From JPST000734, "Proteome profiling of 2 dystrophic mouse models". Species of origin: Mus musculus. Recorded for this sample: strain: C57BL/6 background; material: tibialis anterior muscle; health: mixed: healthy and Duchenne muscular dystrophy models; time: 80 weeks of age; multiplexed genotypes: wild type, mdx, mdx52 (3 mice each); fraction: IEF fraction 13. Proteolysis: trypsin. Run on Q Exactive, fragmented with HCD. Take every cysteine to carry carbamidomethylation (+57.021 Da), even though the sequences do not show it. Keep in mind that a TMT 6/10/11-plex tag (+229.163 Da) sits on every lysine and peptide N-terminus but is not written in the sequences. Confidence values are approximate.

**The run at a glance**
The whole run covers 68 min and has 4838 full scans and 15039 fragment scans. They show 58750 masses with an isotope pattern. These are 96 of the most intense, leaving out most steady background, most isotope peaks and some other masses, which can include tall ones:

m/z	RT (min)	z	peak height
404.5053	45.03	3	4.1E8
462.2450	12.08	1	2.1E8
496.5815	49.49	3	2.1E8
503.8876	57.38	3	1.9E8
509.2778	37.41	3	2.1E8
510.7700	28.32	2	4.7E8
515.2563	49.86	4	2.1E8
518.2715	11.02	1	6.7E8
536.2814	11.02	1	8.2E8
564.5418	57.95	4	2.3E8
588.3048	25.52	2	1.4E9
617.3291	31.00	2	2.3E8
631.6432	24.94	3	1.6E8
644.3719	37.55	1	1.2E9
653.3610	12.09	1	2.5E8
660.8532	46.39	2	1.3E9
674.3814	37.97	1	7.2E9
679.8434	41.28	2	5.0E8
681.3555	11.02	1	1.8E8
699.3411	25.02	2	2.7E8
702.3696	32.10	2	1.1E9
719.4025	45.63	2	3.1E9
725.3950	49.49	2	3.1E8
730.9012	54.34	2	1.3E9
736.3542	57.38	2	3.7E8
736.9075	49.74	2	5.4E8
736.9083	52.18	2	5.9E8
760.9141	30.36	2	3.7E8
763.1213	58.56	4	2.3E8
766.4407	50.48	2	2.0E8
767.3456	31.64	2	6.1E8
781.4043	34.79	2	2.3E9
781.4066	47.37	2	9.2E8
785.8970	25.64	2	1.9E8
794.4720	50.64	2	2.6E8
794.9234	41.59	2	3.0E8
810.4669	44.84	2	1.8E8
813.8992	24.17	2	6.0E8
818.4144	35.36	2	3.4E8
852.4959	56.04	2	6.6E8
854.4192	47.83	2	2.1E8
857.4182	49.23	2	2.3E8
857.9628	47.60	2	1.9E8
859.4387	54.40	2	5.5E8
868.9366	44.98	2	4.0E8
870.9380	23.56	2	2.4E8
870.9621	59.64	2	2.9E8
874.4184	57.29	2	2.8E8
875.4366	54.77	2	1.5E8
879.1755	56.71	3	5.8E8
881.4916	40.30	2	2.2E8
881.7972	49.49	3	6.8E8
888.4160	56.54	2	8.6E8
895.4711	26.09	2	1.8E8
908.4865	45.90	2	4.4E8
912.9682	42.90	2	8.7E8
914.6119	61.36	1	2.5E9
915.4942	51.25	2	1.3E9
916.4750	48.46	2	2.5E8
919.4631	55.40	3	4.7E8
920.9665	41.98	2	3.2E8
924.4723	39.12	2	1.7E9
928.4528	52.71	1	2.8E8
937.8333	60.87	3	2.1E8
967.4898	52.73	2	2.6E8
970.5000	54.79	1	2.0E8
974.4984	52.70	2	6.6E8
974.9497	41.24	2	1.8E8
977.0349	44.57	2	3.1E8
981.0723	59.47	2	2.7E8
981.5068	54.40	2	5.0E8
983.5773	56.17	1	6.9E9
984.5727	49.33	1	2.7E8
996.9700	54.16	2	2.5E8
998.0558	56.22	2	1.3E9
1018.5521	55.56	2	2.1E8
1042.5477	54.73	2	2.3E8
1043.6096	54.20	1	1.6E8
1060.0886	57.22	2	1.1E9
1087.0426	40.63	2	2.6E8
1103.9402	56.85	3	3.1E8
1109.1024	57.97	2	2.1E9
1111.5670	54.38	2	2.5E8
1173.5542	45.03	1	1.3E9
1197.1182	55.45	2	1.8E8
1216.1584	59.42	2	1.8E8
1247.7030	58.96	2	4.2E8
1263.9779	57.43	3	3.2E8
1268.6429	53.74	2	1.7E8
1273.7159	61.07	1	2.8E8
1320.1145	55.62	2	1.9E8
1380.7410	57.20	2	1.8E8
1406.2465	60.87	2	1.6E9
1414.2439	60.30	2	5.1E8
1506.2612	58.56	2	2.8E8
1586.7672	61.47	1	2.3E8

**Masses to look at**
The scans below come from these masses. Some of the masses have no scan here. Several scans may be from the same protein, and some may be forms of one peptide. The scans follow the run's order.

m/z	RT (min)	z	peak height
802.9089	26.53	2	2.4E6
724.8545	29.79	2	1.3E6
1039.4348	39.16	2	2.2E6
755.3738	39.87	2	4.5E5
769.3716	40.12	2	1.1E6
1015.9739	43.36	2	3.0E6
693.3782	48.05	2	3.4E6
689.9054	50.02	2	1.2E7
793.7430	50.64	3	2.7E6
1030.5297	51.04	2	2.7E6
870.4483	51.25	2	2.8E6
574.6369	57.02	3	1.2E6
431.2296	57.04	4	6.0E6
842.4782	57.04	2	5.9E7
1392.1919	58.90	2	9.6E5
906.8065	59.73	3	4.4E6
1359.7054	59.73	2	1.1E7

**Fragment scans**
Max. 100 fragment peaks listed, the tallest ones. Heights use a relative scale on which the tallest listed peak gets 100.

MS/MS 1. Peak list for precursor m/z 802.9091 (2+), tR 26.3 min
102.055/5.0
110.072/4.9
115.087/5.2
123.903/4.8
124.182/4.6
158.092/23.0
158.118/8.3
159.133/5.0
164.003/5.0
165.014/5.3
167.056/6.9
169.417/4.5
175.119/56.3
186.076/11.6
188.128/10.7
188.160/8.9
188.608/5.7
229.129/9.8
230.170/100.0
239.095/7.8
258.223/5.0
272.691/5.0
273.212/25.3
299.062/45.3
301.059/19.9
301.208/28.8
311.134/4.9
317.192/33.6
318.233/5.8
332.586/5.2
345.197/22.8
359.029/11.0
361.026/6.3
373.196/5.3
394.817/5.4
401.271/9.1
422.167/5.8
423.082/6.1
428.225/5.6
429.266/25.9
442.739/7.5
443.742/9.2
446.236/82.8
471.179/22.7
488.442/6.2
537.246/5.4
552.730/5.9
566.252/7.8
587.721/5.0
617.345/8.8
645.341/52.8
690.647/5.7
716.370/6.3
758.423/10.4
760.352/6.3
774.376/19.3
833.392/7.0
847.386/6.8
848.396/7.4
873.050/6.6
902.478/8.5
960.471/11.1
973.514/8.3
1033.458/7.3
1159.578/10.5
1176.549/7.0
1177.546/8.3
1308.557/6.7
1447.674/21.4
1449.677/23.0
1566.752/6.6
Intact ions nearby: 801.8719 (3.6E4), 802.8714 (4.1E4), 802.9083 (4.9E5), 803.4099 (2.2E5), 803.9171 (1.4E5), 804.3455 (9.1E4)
Candidates, best first: {"AQSELSGAADEAAR": "confident"}
From: ATP synthase F(1) complex subunit delta, mitochondrial (Atp5f1d, Q9D3D9)
Fragment annotation:
102.055 immonium E
158.092 y1-17
175.119 y1
229.129 y2-17
230.170 tag ion
273.212 a1
301.208 b1
317.192 y3
401.271 a2
428.225 y4-18
429.266 b2
446.236 y4
617.345 a4
645.341 b4
758.423 b5
760.352 y8
847.386 y9
848.396 y9 isotope
902.478 b7
960.471 y10
973.514 b8
1159.578 b10
1176.549 y12
1177.546 y12 isotope

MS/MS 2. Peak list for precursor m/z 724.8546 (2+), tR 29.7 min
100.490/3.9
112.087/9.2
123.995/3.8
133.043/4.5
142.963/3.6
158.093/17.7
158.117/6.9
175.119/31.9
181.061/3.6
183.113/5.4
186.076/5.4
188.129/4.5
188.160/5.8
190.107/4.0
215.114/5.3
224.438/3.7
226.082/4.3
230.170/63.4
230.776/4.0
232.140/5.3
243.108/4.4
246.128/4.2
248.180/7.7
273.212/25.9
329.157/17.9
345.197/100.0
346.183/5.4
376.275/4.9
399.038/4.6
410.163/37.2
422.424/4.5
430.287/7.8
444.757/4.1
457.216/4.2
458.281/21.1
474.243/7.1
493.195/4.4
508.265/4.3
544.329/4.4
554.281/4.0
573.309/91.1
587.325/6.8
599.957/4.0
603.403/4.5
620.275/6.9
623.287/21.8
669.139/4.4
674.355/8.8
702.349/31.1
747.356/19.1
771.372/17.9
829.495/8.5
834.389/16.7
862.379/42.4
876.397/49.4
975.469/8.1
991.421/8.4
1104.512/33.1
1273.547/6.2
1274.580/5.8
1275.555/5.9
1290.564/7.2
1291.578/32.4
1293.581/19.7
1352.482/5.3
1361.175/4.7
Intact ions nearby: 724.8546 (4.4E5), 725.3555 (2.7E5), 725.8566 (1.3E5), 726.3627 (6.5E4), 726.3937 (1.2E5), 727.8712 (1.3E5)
Candidates, best first: {"DIDECLQNGR": "confident"}
From: Fibrillin-1 (Fbn1, Q61554)
Fragment annotation:
112.087 immonium R-17
133.043 immonium C(cam)
158.093 y1-17
175.119 y1
215.114 y2-17
230.170 tag ion
232.140 y2
243.108 int QN
329.157 y3-17
345.197 b1
346.183 y3
430.287 a2
457.216 y4-17
458.281 b2
474.243 y4
573.309 b3
587.325 y5
674.355 a4
702.349 b4
747.356 y6
834.389 a5
862.379 b5
876.397 y7
975.469 b6
991.421 y8
1104.512 y9
1274.580 b9

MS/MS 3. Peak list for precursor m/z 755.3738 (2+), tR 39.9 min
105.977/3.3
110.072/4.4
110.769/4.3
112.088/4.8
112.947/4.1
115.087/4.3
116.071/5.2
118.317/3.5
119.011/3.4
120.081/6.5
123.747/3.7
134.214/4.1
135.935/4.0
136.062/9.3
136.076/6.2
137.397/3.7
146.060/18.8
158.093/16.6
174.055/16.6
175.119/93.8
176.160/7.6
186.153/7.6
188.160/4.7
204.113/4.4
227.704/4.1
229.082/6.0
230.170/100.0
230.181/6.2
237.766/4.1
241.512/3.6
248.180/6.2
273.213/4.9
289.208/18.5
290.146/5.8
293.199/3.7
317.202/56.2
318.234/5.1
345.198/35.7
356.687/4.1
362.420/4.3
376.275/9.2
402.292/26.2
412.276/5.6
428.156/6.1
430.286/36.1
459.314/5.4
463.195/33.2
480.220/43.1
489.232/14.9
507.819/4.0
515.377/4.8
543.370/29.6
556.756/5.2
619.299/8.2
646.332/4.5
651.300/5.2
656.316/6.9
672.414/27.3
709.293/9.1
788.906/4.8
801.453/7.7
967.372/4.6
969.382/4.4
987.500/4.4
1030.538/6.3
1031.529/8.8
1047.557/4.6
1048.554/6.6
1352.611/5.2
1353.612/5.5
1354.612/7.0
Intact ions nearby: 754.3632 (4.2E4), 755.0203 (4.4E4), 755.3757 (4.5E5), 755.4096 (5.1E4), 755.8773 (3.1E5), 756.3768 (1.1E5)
Candidates, best first: {"SLIEEGGDW[+3.9949]DR": "probable"}
From: 26S proteasome non-ATPase regulatory subunit 6 (Psmd6, Q99JI4)
Fragment annotation:
112.088 immonium R-17
158.093 y1-17
175.119 y1
230.170 tag ion
289.208 a1
290.146 y2
317.202 b1
402.292 a2
412.276 b2-18
430.286 b2
463.195 y3-17
480.220 y3
515.377 a3
543.370 b3
672.414 b4
709.293 y6
801.453 b5
967.372 y8

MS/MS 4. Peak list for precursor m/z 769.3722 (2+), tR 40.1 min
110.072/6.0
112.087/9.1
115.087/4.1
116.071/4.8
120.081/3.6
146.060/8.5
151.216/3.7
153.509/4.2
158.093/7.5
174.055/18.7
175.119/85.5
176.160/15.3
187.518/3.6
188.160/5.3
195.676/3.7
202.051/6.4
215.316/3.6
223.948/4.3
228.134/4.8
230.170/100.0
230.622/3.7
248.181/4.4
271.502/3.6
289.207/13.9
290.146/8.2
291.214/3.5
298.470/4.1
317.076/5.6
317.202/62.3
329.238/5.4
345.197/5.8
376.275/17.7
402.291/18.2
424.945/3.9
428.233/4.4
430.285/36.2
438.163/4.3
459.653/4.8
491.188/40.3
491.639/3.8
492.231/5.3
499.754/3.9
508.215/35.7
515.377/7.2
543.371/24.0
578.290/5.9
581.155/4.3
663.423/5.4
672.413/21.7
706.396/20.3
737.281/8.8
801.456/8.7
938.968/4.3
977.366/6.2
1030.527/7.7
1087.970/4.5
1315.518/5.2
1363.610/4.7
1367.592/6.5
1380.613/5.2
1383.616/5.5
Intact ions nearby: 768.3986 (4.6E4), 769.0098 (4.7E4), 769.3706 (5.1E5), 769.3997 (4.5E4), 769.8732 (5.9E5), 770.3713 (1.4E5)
Against scan 3, the neutral mass is about 28.00 Da heavier. Recurring here: that scan's b1, b2, b3, b4, b5, y1 and y2. Shifted by that mass: that scan's y3 to 508.215, y6 to 737.281.
Candidates, best first: {"SLIEEGGDW[+31.9898]DR": "probable"}
From: 26S proteasome non-ATPase regulatory subunit 6 (Psmd6, Q99JI4)
Fragment annotation:
112.087 immonium R-17
158.093 y1-17
175.119 y1
230.170 tag ion
289.207 a1
290.146 y2
317.202 b1
402.291 a2
430.285 b2
491.188 y3-17
508.215 y3
515.377 a3
543.371 b3
672.413 b4
737.281 y6
801.456 b5
977.366 y8-18
1030.527 b8
1363.610 b10

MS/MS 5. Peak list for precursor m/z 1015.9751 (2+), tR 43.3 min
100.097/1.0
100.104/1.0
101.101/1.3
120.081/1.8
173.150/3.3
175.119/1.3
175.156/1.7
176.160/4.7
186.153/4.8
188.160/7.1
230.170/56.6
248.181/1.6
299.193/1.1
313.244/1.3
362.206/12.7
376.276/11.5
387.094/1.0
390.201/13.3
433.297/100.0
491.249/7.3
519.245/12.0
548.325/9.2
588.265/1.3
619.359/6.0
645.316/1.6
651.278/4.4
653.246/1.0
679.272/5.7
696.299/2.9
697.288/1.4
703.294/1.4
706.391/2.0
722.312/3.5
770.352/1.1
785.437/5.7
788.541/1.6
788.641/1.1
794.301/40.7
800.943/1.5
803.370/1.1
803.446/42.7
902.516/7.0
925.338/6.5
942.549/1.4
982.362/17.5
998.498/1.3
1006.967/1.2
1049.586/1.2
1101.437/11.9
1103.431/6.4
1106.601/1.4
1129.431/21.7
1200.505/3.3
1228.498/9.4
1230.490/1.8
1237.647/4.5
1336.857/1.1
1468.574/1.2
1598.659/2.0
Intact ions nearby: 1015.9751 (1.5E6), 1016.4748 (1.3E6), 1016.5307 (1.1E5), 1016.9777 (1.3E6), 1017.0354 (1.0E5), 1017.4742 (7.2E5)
Candidates, best first: {"CECDMGFVPSADGK": "confident"}
From: Fibrillin-1 (Fbn1, Q61554)
Fragment annotation:
120.081 immonium F
230.170 tag ion
362.206 a1
376.276 y1
390.201 b1
433.297 y2
491.249 a2
519.245 b2
548.325 y3
619.359 y4
651.278 a3
679.272 b3
706.391 y5
785.437 y6-18
794.301 b4
803.446 y6
902.516 y7
925.338 b5
982.362 b6
1006.967 precursor-18^2+
1049.586 y8
1101.437 a7
1106.601 y9
1129.431 b7
1200.505 a8
1228.498 b8
1237.647 y10
1598.659 b12

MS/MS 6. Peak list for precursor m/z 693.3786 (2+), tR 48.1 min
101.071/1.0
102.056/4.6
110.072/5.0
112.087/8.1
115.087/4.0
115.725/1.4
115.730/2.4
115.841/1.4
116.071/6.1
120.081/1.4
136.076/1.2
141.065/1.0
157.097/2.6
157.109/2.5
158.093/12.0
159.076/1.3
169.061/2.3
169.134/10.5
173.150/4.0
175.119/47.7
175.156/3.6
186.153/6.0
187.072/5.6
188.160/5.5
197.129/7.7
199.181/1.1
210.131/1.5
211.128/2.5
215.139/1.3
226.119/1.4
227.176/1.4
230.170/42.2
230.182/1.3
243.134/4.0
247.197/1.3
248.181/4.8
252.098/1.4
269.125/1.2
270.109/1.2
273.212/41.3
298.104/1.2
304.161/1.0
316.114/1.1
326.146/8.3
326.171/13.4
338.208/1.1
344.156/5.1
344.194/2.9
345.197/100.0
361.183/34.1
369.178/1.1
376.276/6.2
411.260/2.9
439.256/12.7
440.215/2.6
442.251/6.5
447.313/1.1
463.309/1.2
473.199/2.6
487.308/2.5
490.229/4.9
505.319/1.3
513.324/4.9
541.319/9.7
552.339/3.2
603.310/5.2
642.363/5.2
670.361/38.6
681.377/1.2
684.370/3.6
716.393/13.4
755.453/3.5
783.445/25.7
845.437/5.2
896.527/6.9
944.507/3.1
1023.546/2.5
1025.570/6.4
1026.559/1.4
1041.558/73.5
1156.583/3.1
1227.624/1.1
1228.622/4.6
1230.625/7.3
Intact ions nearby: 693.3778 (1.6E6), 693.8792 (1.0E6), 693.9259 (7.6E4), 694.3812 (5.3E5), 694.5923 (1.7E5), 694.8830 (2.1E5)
Candidates, best first: {"DPVELIEGER": "confident"}
From: Calsequestrin-1 (Casq1, O09165)
Fragment annotation:
102.056 immonium E
112.087 immonium R-17
157.109 y1-18
158.093 y1-17
159.076 int EG-28
169.061 int EG-18
169.134 int PV-28
175.119 y1
187.072 int EG
197.129 int PV
199.181 int LI-28
215.139 int EL-28
227.176 int LI
230.170 tag ion
243.134 int EL
298.104 int EGE-18
304.161 y2
316.114 int EGE
326.171 int PVE
344.156 y3-17
345.197 b1
361.183 y3
439.256 int PVEL
442.251 b2
473.199 y4-17
490.229 y4
513.324 a3
541.319 b3
552.339 int PVELI
603.310 y5
642.363 a4
670.361 b4
684.370 precursor-18^2+
716.393 y6
755.453 a5
783.445 b5
845.437 y7
896.527 b6
944.507 y8
1023.546 y9-18
1025.570 b7
1041.558 y9

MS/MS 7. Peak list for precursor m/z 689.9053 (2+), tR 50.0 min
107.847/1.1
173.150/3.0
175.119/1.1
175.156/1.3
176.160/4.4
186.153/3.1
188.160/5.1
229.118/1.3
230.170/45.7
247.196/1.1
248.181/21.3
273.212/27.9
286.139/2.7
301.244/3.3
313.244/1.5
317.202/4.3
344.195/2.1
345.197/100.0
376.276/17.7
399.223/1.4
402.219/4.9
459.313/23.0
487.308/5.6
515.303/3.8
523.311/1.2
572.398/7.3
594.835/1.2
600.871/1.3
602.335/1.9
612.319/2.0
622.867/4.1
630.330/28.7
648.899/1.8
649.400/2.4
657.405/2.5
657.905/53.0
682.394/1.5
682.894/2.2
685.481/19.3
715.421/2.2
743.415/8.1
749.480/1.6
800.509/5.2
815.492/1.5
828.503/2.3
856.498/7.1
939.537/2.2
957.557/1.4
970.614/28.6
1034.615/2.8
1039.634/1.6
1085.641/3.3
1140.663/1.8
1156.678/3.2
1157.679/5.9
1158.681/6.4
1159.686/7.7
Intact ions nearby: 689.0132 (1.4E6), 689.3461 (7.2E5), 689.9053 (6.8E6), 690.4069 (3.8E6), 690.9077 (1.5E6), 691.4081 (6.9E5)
Candidates, best first: {"N[+0.9840]GIDLLM[+15.9949]K": "confident"}
From: Actin-related protein 2/3 complex subunit 5-like protein (Arpc5l, Q9D898)
Fragment annotation:
230.170 tag ion
286.139 int GID
317.202 a1
345.197 b1
376.276 y1
399.223 int GIDL
402.219 b2
459.313 y2-64
487.308 a3
515.303 b3
523.311 y2
572.398 y3-64
602.335 a4
612.319 b4-18
630.330 b4
657.905 precursor-64^2+
685.481 y4-64
715.421 a5
743.415 b5
749.480 y4
800.509 y5-64
828.503 a6
856.498 b6
939.537 b7-64
970.614 y7-64
1034.615 y7

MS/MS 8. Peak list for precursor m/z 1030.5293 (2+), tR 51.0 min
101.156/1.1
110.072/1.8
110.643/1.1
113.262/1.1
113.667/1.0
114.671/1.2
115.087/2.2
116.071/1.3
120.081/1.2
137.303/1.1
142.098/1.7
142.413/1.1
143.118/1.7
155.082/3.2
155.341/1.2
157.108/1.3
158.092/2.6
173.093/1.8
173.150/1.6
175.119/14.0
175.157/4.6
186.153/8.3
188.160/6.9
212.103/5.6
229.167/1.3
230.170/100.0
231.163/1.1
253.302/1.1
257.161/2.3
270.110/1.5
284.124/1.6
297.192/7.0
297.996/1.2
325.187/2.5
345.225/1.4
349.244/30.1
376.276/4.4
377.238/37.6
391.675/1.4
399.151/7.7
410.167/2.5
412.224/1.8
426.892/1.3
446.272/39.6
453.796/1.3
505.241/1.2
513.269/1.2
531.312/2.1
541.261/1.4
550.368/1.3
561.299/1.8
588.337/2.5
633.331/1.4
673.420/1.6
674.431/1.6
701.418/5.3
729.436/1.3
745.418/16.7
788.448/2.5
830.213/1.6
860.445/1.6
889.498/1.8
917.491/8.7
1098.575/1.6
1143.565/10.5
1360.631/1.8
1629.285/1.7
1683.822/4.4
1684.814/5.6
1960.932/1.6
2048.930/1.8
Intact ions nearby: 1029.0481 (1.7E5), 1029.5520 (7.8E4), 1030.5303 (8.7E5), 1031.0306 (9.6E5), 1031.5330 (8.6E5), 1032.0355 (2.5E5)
Candidates, best first: {"FPGGLSEPGEDIADTAVR": "confident"}
From: Nucleoside diphosphate-linked moiety X motif 6 (Nudt6, Q8CH40)
Fragment annotation:
120.081 immonium F
155.082 int PG
157.108 y1-18
158.092 y1-17
173.093 int TA
175.119 y1
212.103 int PGG
230.170 tag ion
257.161 y2-17
284.124 int EPG
325.187 int PGGL
345.225 y3
349.244 a1
377.238 b1
399.151 int PGED
446.272 y4
531.312 b3
541.261 int PGGLSE
561.299 y5
588.337 b4
673.420 a5
701.418 b5
745.418 y7
788.448 b6
860.445 y8
889.498 a7
917.491 b7
1143.565 y11
1683.822 y17
1684.814 y17 isotope

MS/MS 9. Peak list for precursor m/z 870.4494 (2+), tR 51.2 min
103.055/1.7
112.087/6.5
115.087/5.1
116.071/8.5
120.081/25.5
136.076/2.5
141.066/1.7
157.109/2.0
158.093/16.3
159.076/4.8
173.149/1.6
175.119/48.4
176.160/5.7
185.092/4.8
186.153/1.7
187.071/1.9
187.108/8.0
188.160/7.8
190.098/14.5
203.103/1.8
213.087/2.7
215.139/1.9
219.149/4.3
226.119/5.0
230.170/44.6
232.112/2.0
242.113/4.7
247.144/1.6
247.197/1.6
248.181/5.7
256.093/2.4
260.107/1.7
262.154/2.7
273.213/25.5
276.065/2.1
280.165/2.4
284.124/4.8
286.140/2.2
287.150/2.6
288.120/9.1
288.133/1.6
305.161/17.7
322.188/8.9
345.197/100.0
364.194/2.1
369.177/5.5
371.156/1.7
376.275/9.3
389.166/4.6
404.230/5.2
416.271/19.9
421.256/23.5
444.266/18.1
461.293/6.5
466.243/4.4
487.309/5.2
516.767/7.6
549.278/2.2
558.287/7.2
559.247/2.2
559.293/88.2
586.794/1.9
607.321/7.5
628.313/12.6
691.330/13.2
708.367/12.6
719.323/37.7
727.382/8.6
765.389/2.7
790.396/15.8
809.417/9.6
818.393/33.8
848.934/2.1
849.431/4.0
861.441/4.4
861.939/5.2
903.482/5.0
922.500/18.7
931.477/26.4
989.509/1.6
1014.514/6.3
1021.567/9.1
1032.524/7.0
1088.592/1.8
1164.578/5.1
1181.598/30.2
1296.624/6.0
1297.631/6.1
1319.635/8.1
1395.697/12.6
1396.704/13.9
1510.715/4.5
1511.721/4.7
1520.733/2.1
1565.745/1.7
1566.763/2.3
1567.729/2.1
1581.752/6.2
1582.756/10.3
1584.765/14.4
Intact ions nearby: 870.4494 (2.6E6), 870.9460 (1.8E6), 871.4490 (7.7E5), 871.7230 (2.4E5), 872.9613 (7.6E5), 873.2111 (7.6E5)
Candidates, best first: {"DVDCVLTTGEVFR": "confident"}
From: Cytosolic iron-sulfur assembly component 3 (Ciao3, Q7TMW6)
Fragment annotation:
112.087 immonium R-17
120.081 immonium F
141.066 int TG-18
157.109 y1-18
158.093 y1-17
159.076 int TG
175.119 y1
185.092 int TT-18
187.071 int GE
203.103 int TT
215.139 int LT
219.149 int VF-28
230.170 tag ion
232.112 int CV-28
247.144 int VF
260.107 int CV
276.065 int DC
286.140 int GEV
288.120 int TGE
305.161 y2-17
322.188 y2
345.197 b1
389.166 int TTGE
404.230 y3-17
416.271 a2
421.256 y3
444.266 b2
559.293 b3
607.321 y5
691.330 a4
708.367 y6
719.323 b4
790.396 a5
809.417 y7
818.393 b5
861.441 precursor-18^2+
861.939 precursor-17^2+
903.482 a6
922.500 y8
931.477 b6
1014.514 b7-18
1021.567 y9
1032.524 b7
1164.578 y10-17
1181.598 y10
1296.624 y11
1297.631 y11 isotope
1319.635 b10
1395.697 y12
1396.704 y12 isotope

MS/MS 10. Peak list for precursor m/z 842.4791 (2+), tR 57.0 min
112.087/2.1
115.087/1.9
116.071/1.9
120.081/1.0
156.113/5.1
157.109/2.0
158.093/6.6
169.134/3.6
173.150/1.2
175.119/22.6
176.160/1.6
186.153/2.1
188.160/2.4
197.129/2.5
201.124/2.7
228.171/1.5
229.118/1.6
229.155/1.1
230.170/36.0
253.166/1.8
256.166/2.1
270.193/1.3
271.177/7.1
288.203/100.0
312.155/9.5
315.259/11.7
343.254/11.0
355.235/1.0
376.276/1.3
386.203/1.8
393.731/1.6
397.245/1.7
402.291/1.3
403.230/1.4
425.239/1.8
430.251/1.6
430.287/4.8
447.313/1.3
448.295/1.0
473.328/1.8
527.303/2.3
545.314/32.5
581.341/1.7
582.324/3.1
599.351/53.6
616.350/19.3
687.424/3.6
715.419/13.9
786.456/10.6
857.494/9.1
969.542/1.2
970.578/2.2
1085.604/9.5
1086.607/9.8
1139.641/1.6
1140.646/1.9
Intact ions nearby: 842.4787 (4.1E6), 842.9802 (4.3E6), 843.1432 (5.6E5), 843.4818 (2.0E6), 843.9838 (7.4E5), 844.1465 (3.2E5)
Candidates, best first: {"ISDAVAALDPVDLR": "confident"}
From: Myomesin 2 (Myom2, Q14BI5)
Fragment annotation:
112.087 immonium R-17
157.109 y1-18
158.093 y1-17
169.134 int PV-28
175.119 y1
197.129 int PV
201.124 int LD-28
229.118 int LD
230.170 tag ion
256.166 int AAL
270.193 y2-18
271.177 y2-17
288.203 y2
312.155 int DPV
315.259 a1
343.254 b1
355.235 int VAAL
386.203 y3-17
402.291 a2
403.230 y3
425.239 int LDPV
430.287 b2
527.303 b3-18
545.314 b3
581.341 y5-18
582.324 y5-17
599.351 y5
616.350 b4
687.424 a5
715.419 b5
786.456 b6
857.494 b7
969.542 y9
970.578 b8
1085.604 b9
1086.607 b9 isotope
1139.641 y11
1140.646 y11 isotope

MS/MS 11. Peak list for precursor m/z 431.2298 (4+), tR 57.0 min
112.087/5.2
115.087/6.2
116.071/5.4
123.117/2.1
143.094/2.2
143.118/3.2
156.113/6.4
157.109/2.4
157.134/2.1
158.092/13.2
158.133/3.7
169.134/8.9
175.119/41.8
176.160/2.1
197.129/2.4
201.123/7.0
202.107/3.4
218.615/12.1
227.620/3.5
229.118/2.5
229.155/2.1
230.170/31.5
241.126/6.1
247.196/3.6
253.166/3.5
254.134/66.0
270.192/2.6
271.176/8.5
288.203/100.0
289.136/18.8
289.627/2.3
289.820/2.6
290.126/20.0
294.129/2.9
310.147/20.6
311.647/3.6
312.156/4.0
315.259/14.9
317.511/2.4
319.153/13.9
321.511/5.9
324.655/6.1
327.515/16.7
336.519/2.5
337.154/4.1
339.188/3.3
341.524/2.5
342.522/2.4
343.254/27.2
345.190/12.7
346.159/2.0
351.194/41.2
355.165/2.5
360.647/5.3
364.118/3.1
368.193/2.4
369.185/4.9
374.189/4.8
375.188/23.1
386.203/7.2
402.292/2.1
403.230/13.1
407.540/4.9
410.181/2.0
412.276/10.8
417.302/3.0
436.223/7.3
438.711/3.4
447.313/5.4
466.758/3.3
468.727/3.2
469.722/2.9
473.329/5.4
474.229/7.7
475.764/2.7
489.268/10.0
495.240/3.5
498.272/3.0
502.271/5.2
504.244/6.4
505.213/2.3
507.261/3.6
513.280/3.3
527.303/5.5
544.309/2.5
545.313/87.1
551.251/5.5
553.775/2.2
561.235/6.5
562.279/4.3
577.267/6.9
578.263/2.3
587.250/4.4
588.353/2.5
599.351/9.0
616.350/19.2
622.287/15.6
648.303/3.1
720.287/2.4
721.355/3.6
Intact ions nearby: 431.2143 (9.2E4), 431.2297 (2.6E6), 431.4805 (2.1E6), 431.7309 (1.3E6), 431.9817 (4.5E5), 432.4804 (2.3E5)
Relative to scan 10, this peptide measures about 37.95 Da heavier. Shared peaks include that scan's b1, b3, b4, y1, y2, y3 and y5.
Candidates, best first: {"ISDAVAALDPVDLR with a calcium ion in place of two protons (+37.947 Da) (unlocalised)": "probable"}
From: Myomesin 2 (Myom2, Q14BI5)
Fragment annotation:
112.087 immonium R-17
157.109 y1-18
158.092 y1-17
175.119 y1
230.170 tag ion
270.192 y2-18
271.176 y2-17
288.203 y2
312.156 int PVD
315.259 a1
343.254 b1
364.118 int LD[+37.9469]P
386.203 y3-17
402.292 a2
403.230 y3
412.276 b2-18
468.727 y8^2+
495.240 y9-18^2+
504.244 y9^2+
527.303 b3-18
545.313 b3
553.775 y10^2+
588.353 a4
599.351 y5
616.350 b4

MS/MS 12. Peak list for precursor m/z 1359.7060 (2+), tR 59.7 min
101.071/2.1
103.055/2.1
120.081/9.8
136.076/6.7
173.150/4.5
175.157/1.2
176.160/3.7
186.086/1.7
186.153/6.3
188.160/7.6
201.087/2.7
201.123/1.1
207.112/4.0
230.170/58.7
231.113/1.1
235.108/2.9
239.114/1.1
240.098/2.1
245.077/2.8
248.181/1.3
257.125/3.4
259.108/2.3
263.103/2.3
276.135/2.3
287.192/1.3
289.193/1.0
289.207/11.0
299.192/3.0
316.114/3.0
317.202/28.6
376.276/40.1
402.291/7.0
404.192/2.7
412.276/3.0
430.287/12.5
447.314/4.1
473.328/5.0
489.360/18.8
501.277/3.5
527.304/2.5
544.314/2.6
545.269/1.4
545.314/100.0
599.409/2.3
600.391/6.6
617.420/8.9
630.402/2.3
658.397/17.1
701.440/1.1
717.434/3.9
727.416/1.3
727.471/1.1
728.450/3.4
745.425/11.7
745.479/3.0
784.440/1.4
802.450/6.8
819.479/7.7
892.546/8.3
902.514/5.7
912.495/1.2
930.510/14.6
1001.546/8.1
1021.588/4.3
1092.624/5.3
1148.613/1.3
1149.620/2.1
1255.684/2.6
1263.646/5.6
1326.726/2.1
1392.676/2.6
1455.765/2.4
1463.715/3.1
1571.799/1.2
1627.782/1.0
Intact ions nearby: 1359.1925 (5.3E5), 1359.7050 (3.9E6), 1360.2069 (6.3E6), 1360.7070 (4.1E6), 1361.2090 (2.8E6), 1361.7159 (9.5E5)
Candidates, best first: {"SLDLSGQAFDEAYAEFQQLK": "confident"}
From: Myomesin 2 (Myom2, Q14BI5)
Fragment annotation:
101.071 immonium Q
120.081 immonium F
136.076 immonium Y
186.086 int GQ
201.087 int EA
201.123 int LS
207.112 int AY-28
230.170 tag ion
235.108 int AY
245.077 int DE
257.125 int QQ
263.103 int FD
276.135 int FQ
289.207 a1
316.114 int DEA
317.202 b1
376.276 y1
402.291 a2
404.192 int FQQ
412.276 b2-18
430.287 b2
489.360 y2
527.304 b3-18
545.314 b3
599.409 y3-18
600.391 y3-17
617.420 y3
630.402 a4
658.397 b4
717.434 a5
727.416 b5-18
727.471 y4-18
728.450 y4-17
745.425 b5
745.479 y4
784.440 b6-18
802.450 b6
892.546 y5
902.514 a7
912.495 b7-18
930.510 b7
1001.546 b8
1021.588 y6
1092.624 y7
1148.613 b9
1255.684 y8
1263.646 b10
1326.726 y9
1392.676 b11
1455.765 y10
1463.715 b12

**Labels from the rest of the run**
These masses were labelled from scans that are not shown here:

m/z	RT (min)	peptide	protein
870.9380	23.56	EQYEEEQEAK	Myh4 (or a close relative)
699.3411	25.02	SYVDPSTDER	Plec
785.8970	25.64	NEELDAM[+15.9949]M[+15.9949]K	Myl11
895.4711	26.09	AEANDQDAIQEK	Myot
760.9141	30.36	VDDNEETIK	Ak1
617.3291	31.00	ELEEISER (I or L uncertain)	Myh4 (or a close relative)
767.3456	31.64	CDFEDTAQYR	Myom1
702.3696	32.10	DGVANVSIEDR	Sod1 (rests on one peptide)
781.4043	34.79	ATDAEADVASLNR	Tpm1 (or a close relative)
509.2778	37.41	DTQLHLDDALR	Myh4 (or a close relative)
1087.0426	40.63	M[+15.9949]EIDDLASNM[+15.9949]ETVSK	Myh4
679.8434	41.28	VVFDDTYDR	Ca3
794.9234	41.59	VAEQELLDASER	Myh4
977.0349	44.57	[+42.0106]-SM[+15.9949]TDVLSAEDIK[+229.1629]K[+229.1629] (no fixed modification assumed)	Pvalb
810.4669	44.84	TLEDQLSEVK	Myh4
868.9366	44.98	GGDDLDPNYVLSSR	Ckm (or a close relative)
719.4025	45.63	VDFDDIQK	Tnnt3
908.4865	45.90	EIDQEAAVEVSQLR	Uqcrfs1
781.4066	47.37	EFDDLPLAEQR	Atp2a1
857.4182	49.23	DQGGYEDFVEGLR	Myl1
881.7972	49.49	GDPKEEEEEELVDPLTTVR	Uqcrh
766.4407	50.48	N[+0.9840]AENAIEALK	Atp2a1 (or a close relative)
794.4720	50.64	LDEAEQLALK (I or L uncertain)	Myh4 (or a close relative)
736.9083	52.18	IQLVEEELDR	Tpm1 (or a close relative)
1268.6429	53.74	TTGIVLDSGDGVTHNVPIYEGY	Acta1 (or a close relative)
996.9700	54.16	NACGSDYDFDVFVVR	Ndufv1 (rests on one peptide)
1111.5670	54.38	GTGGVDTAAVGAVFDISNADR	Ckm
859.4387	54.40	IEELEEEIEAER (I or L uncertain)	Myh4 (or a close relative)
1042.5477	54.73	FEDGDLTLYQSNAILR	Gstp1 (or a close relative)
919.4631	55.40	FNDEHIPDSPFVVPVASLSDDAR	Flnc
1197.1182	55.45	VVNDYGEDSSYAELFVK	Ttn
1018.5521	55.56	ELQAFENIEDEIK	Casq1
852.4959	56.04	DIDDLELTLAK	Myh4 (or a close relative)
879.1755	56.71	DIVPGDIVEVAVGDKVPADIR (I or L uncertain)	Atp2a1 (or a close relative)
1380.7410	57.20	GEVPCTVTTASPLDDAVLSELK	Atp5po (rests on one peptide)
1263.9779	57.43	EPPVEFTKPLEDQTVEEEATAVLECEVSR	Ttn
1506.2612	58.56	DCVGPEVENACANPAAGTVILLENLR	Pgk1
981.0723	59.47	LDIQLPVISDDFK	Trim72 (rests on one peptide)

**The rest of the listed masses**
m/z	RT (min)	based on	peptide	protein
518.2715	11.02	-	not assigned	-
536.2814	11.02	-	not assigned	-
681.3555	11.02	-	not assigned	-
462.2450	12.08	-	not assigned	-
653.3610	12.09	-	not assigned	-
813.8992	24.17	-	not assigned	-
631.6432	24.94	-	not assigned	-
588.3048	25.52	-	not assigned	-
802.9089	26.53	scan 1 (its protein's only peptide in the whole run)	AQSELSGAADEAAR	Atp5f1d (rests on one peptide)
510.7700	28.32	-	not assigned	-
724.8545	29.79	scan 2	DIDECLQNGR	Fbn1
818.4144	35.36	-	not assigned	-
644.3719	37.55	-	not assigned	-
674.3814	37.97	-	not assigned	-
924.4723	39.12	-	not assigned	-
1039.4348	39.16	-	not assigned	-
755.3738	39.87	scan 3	SLIEEGGDW[+3.9949]DR	Psmd6
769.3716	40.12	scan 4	SLIEEGGDW[+31.9898]DR	Psmd6
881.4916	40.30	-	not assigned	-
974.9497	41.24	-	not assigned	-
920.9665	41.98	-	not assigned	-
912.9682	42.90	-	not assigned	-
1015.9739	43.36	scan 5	CECDMGFVPSADGK	Fbn1
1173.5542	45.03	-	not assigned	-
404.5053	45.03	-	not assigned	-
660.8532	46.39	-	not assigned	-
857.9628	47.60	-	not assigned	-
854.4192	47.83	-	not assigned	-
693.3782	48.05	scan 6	DPVELIEGER	Casq1
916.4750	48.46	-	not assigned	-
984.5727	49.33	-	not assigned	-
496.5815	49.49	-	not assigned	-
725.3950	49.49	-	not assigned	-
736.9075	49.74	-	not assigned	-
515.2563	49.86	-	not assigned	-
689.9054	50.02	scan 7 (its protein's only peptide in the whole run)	N[+0.9840]GIDLLM[+15.9949]K	Arpc5l (rests on one peptide)
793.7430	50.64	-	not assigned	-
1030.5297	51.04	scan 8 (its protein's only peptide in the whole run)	FPGGLSEPGEDIADTAVR	Nudt6 (rests on one peptide)
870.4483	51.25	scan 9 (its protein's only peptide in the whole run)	DVDCVLTTGEVFR	Ciao3 (rests on one peptide)
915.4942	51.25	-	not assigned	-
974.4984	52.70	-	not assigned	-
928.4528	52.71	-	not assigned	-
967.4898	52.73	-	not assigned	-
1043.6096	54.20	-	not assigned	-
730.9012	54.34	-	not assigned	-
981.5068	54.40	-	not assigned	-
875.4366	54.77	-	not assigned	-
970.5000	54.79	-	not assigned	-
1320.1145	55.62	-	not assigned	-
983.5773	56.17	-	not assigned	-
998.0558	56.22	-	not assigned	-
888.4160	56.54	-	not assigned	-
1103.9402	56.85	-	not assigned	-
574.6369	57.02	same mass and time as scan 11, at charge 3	ISDAVAALDPVDLR with a calcium ion in place of two protons (+37.947 Da); the site is not settled	Myom2
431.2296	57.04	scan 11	ISDAVAALDPVDLR with a calcium ion in place of two protons (+37.947 Da) (unlocalised)	Myom2
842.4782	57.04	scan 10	ISDAVAALDPVDLR	Myom2
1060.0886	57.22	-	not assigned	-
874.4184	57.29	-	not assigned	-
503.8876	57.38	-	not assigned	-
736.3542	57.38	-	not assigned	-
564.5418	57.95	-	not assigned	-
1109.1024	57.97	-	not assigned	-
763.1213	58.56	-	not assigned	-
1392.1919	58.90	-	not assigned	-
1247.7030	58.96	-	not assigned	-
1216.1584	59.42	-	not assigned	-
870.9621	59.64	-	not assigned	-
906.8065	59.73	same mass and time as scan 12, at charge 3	SLDLSGQAFDEAYAEFQQLK	Myom2
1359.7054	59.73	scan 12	SLDLSGQAFDEAYAEFQQLK	Myom2
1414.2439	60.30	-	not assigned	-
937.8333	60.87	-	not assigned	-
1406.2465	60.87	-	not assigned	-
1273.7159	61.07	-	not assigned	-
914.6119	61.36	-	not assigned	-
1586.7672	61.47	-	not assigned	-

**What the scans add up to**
- Scans 2 and 5: 2 peptides of Fibrillin-1 (Fbn1, Q61554). These scans cover residues 532-541 and 1431-1444 of its 2873 residues.
- Scans 10, 11 and 12: 2 peptides of Myomesin 2 (Myom2, Q14BI5). These scans cover residues 471-484 and 1315-1334 of its 1463 residues.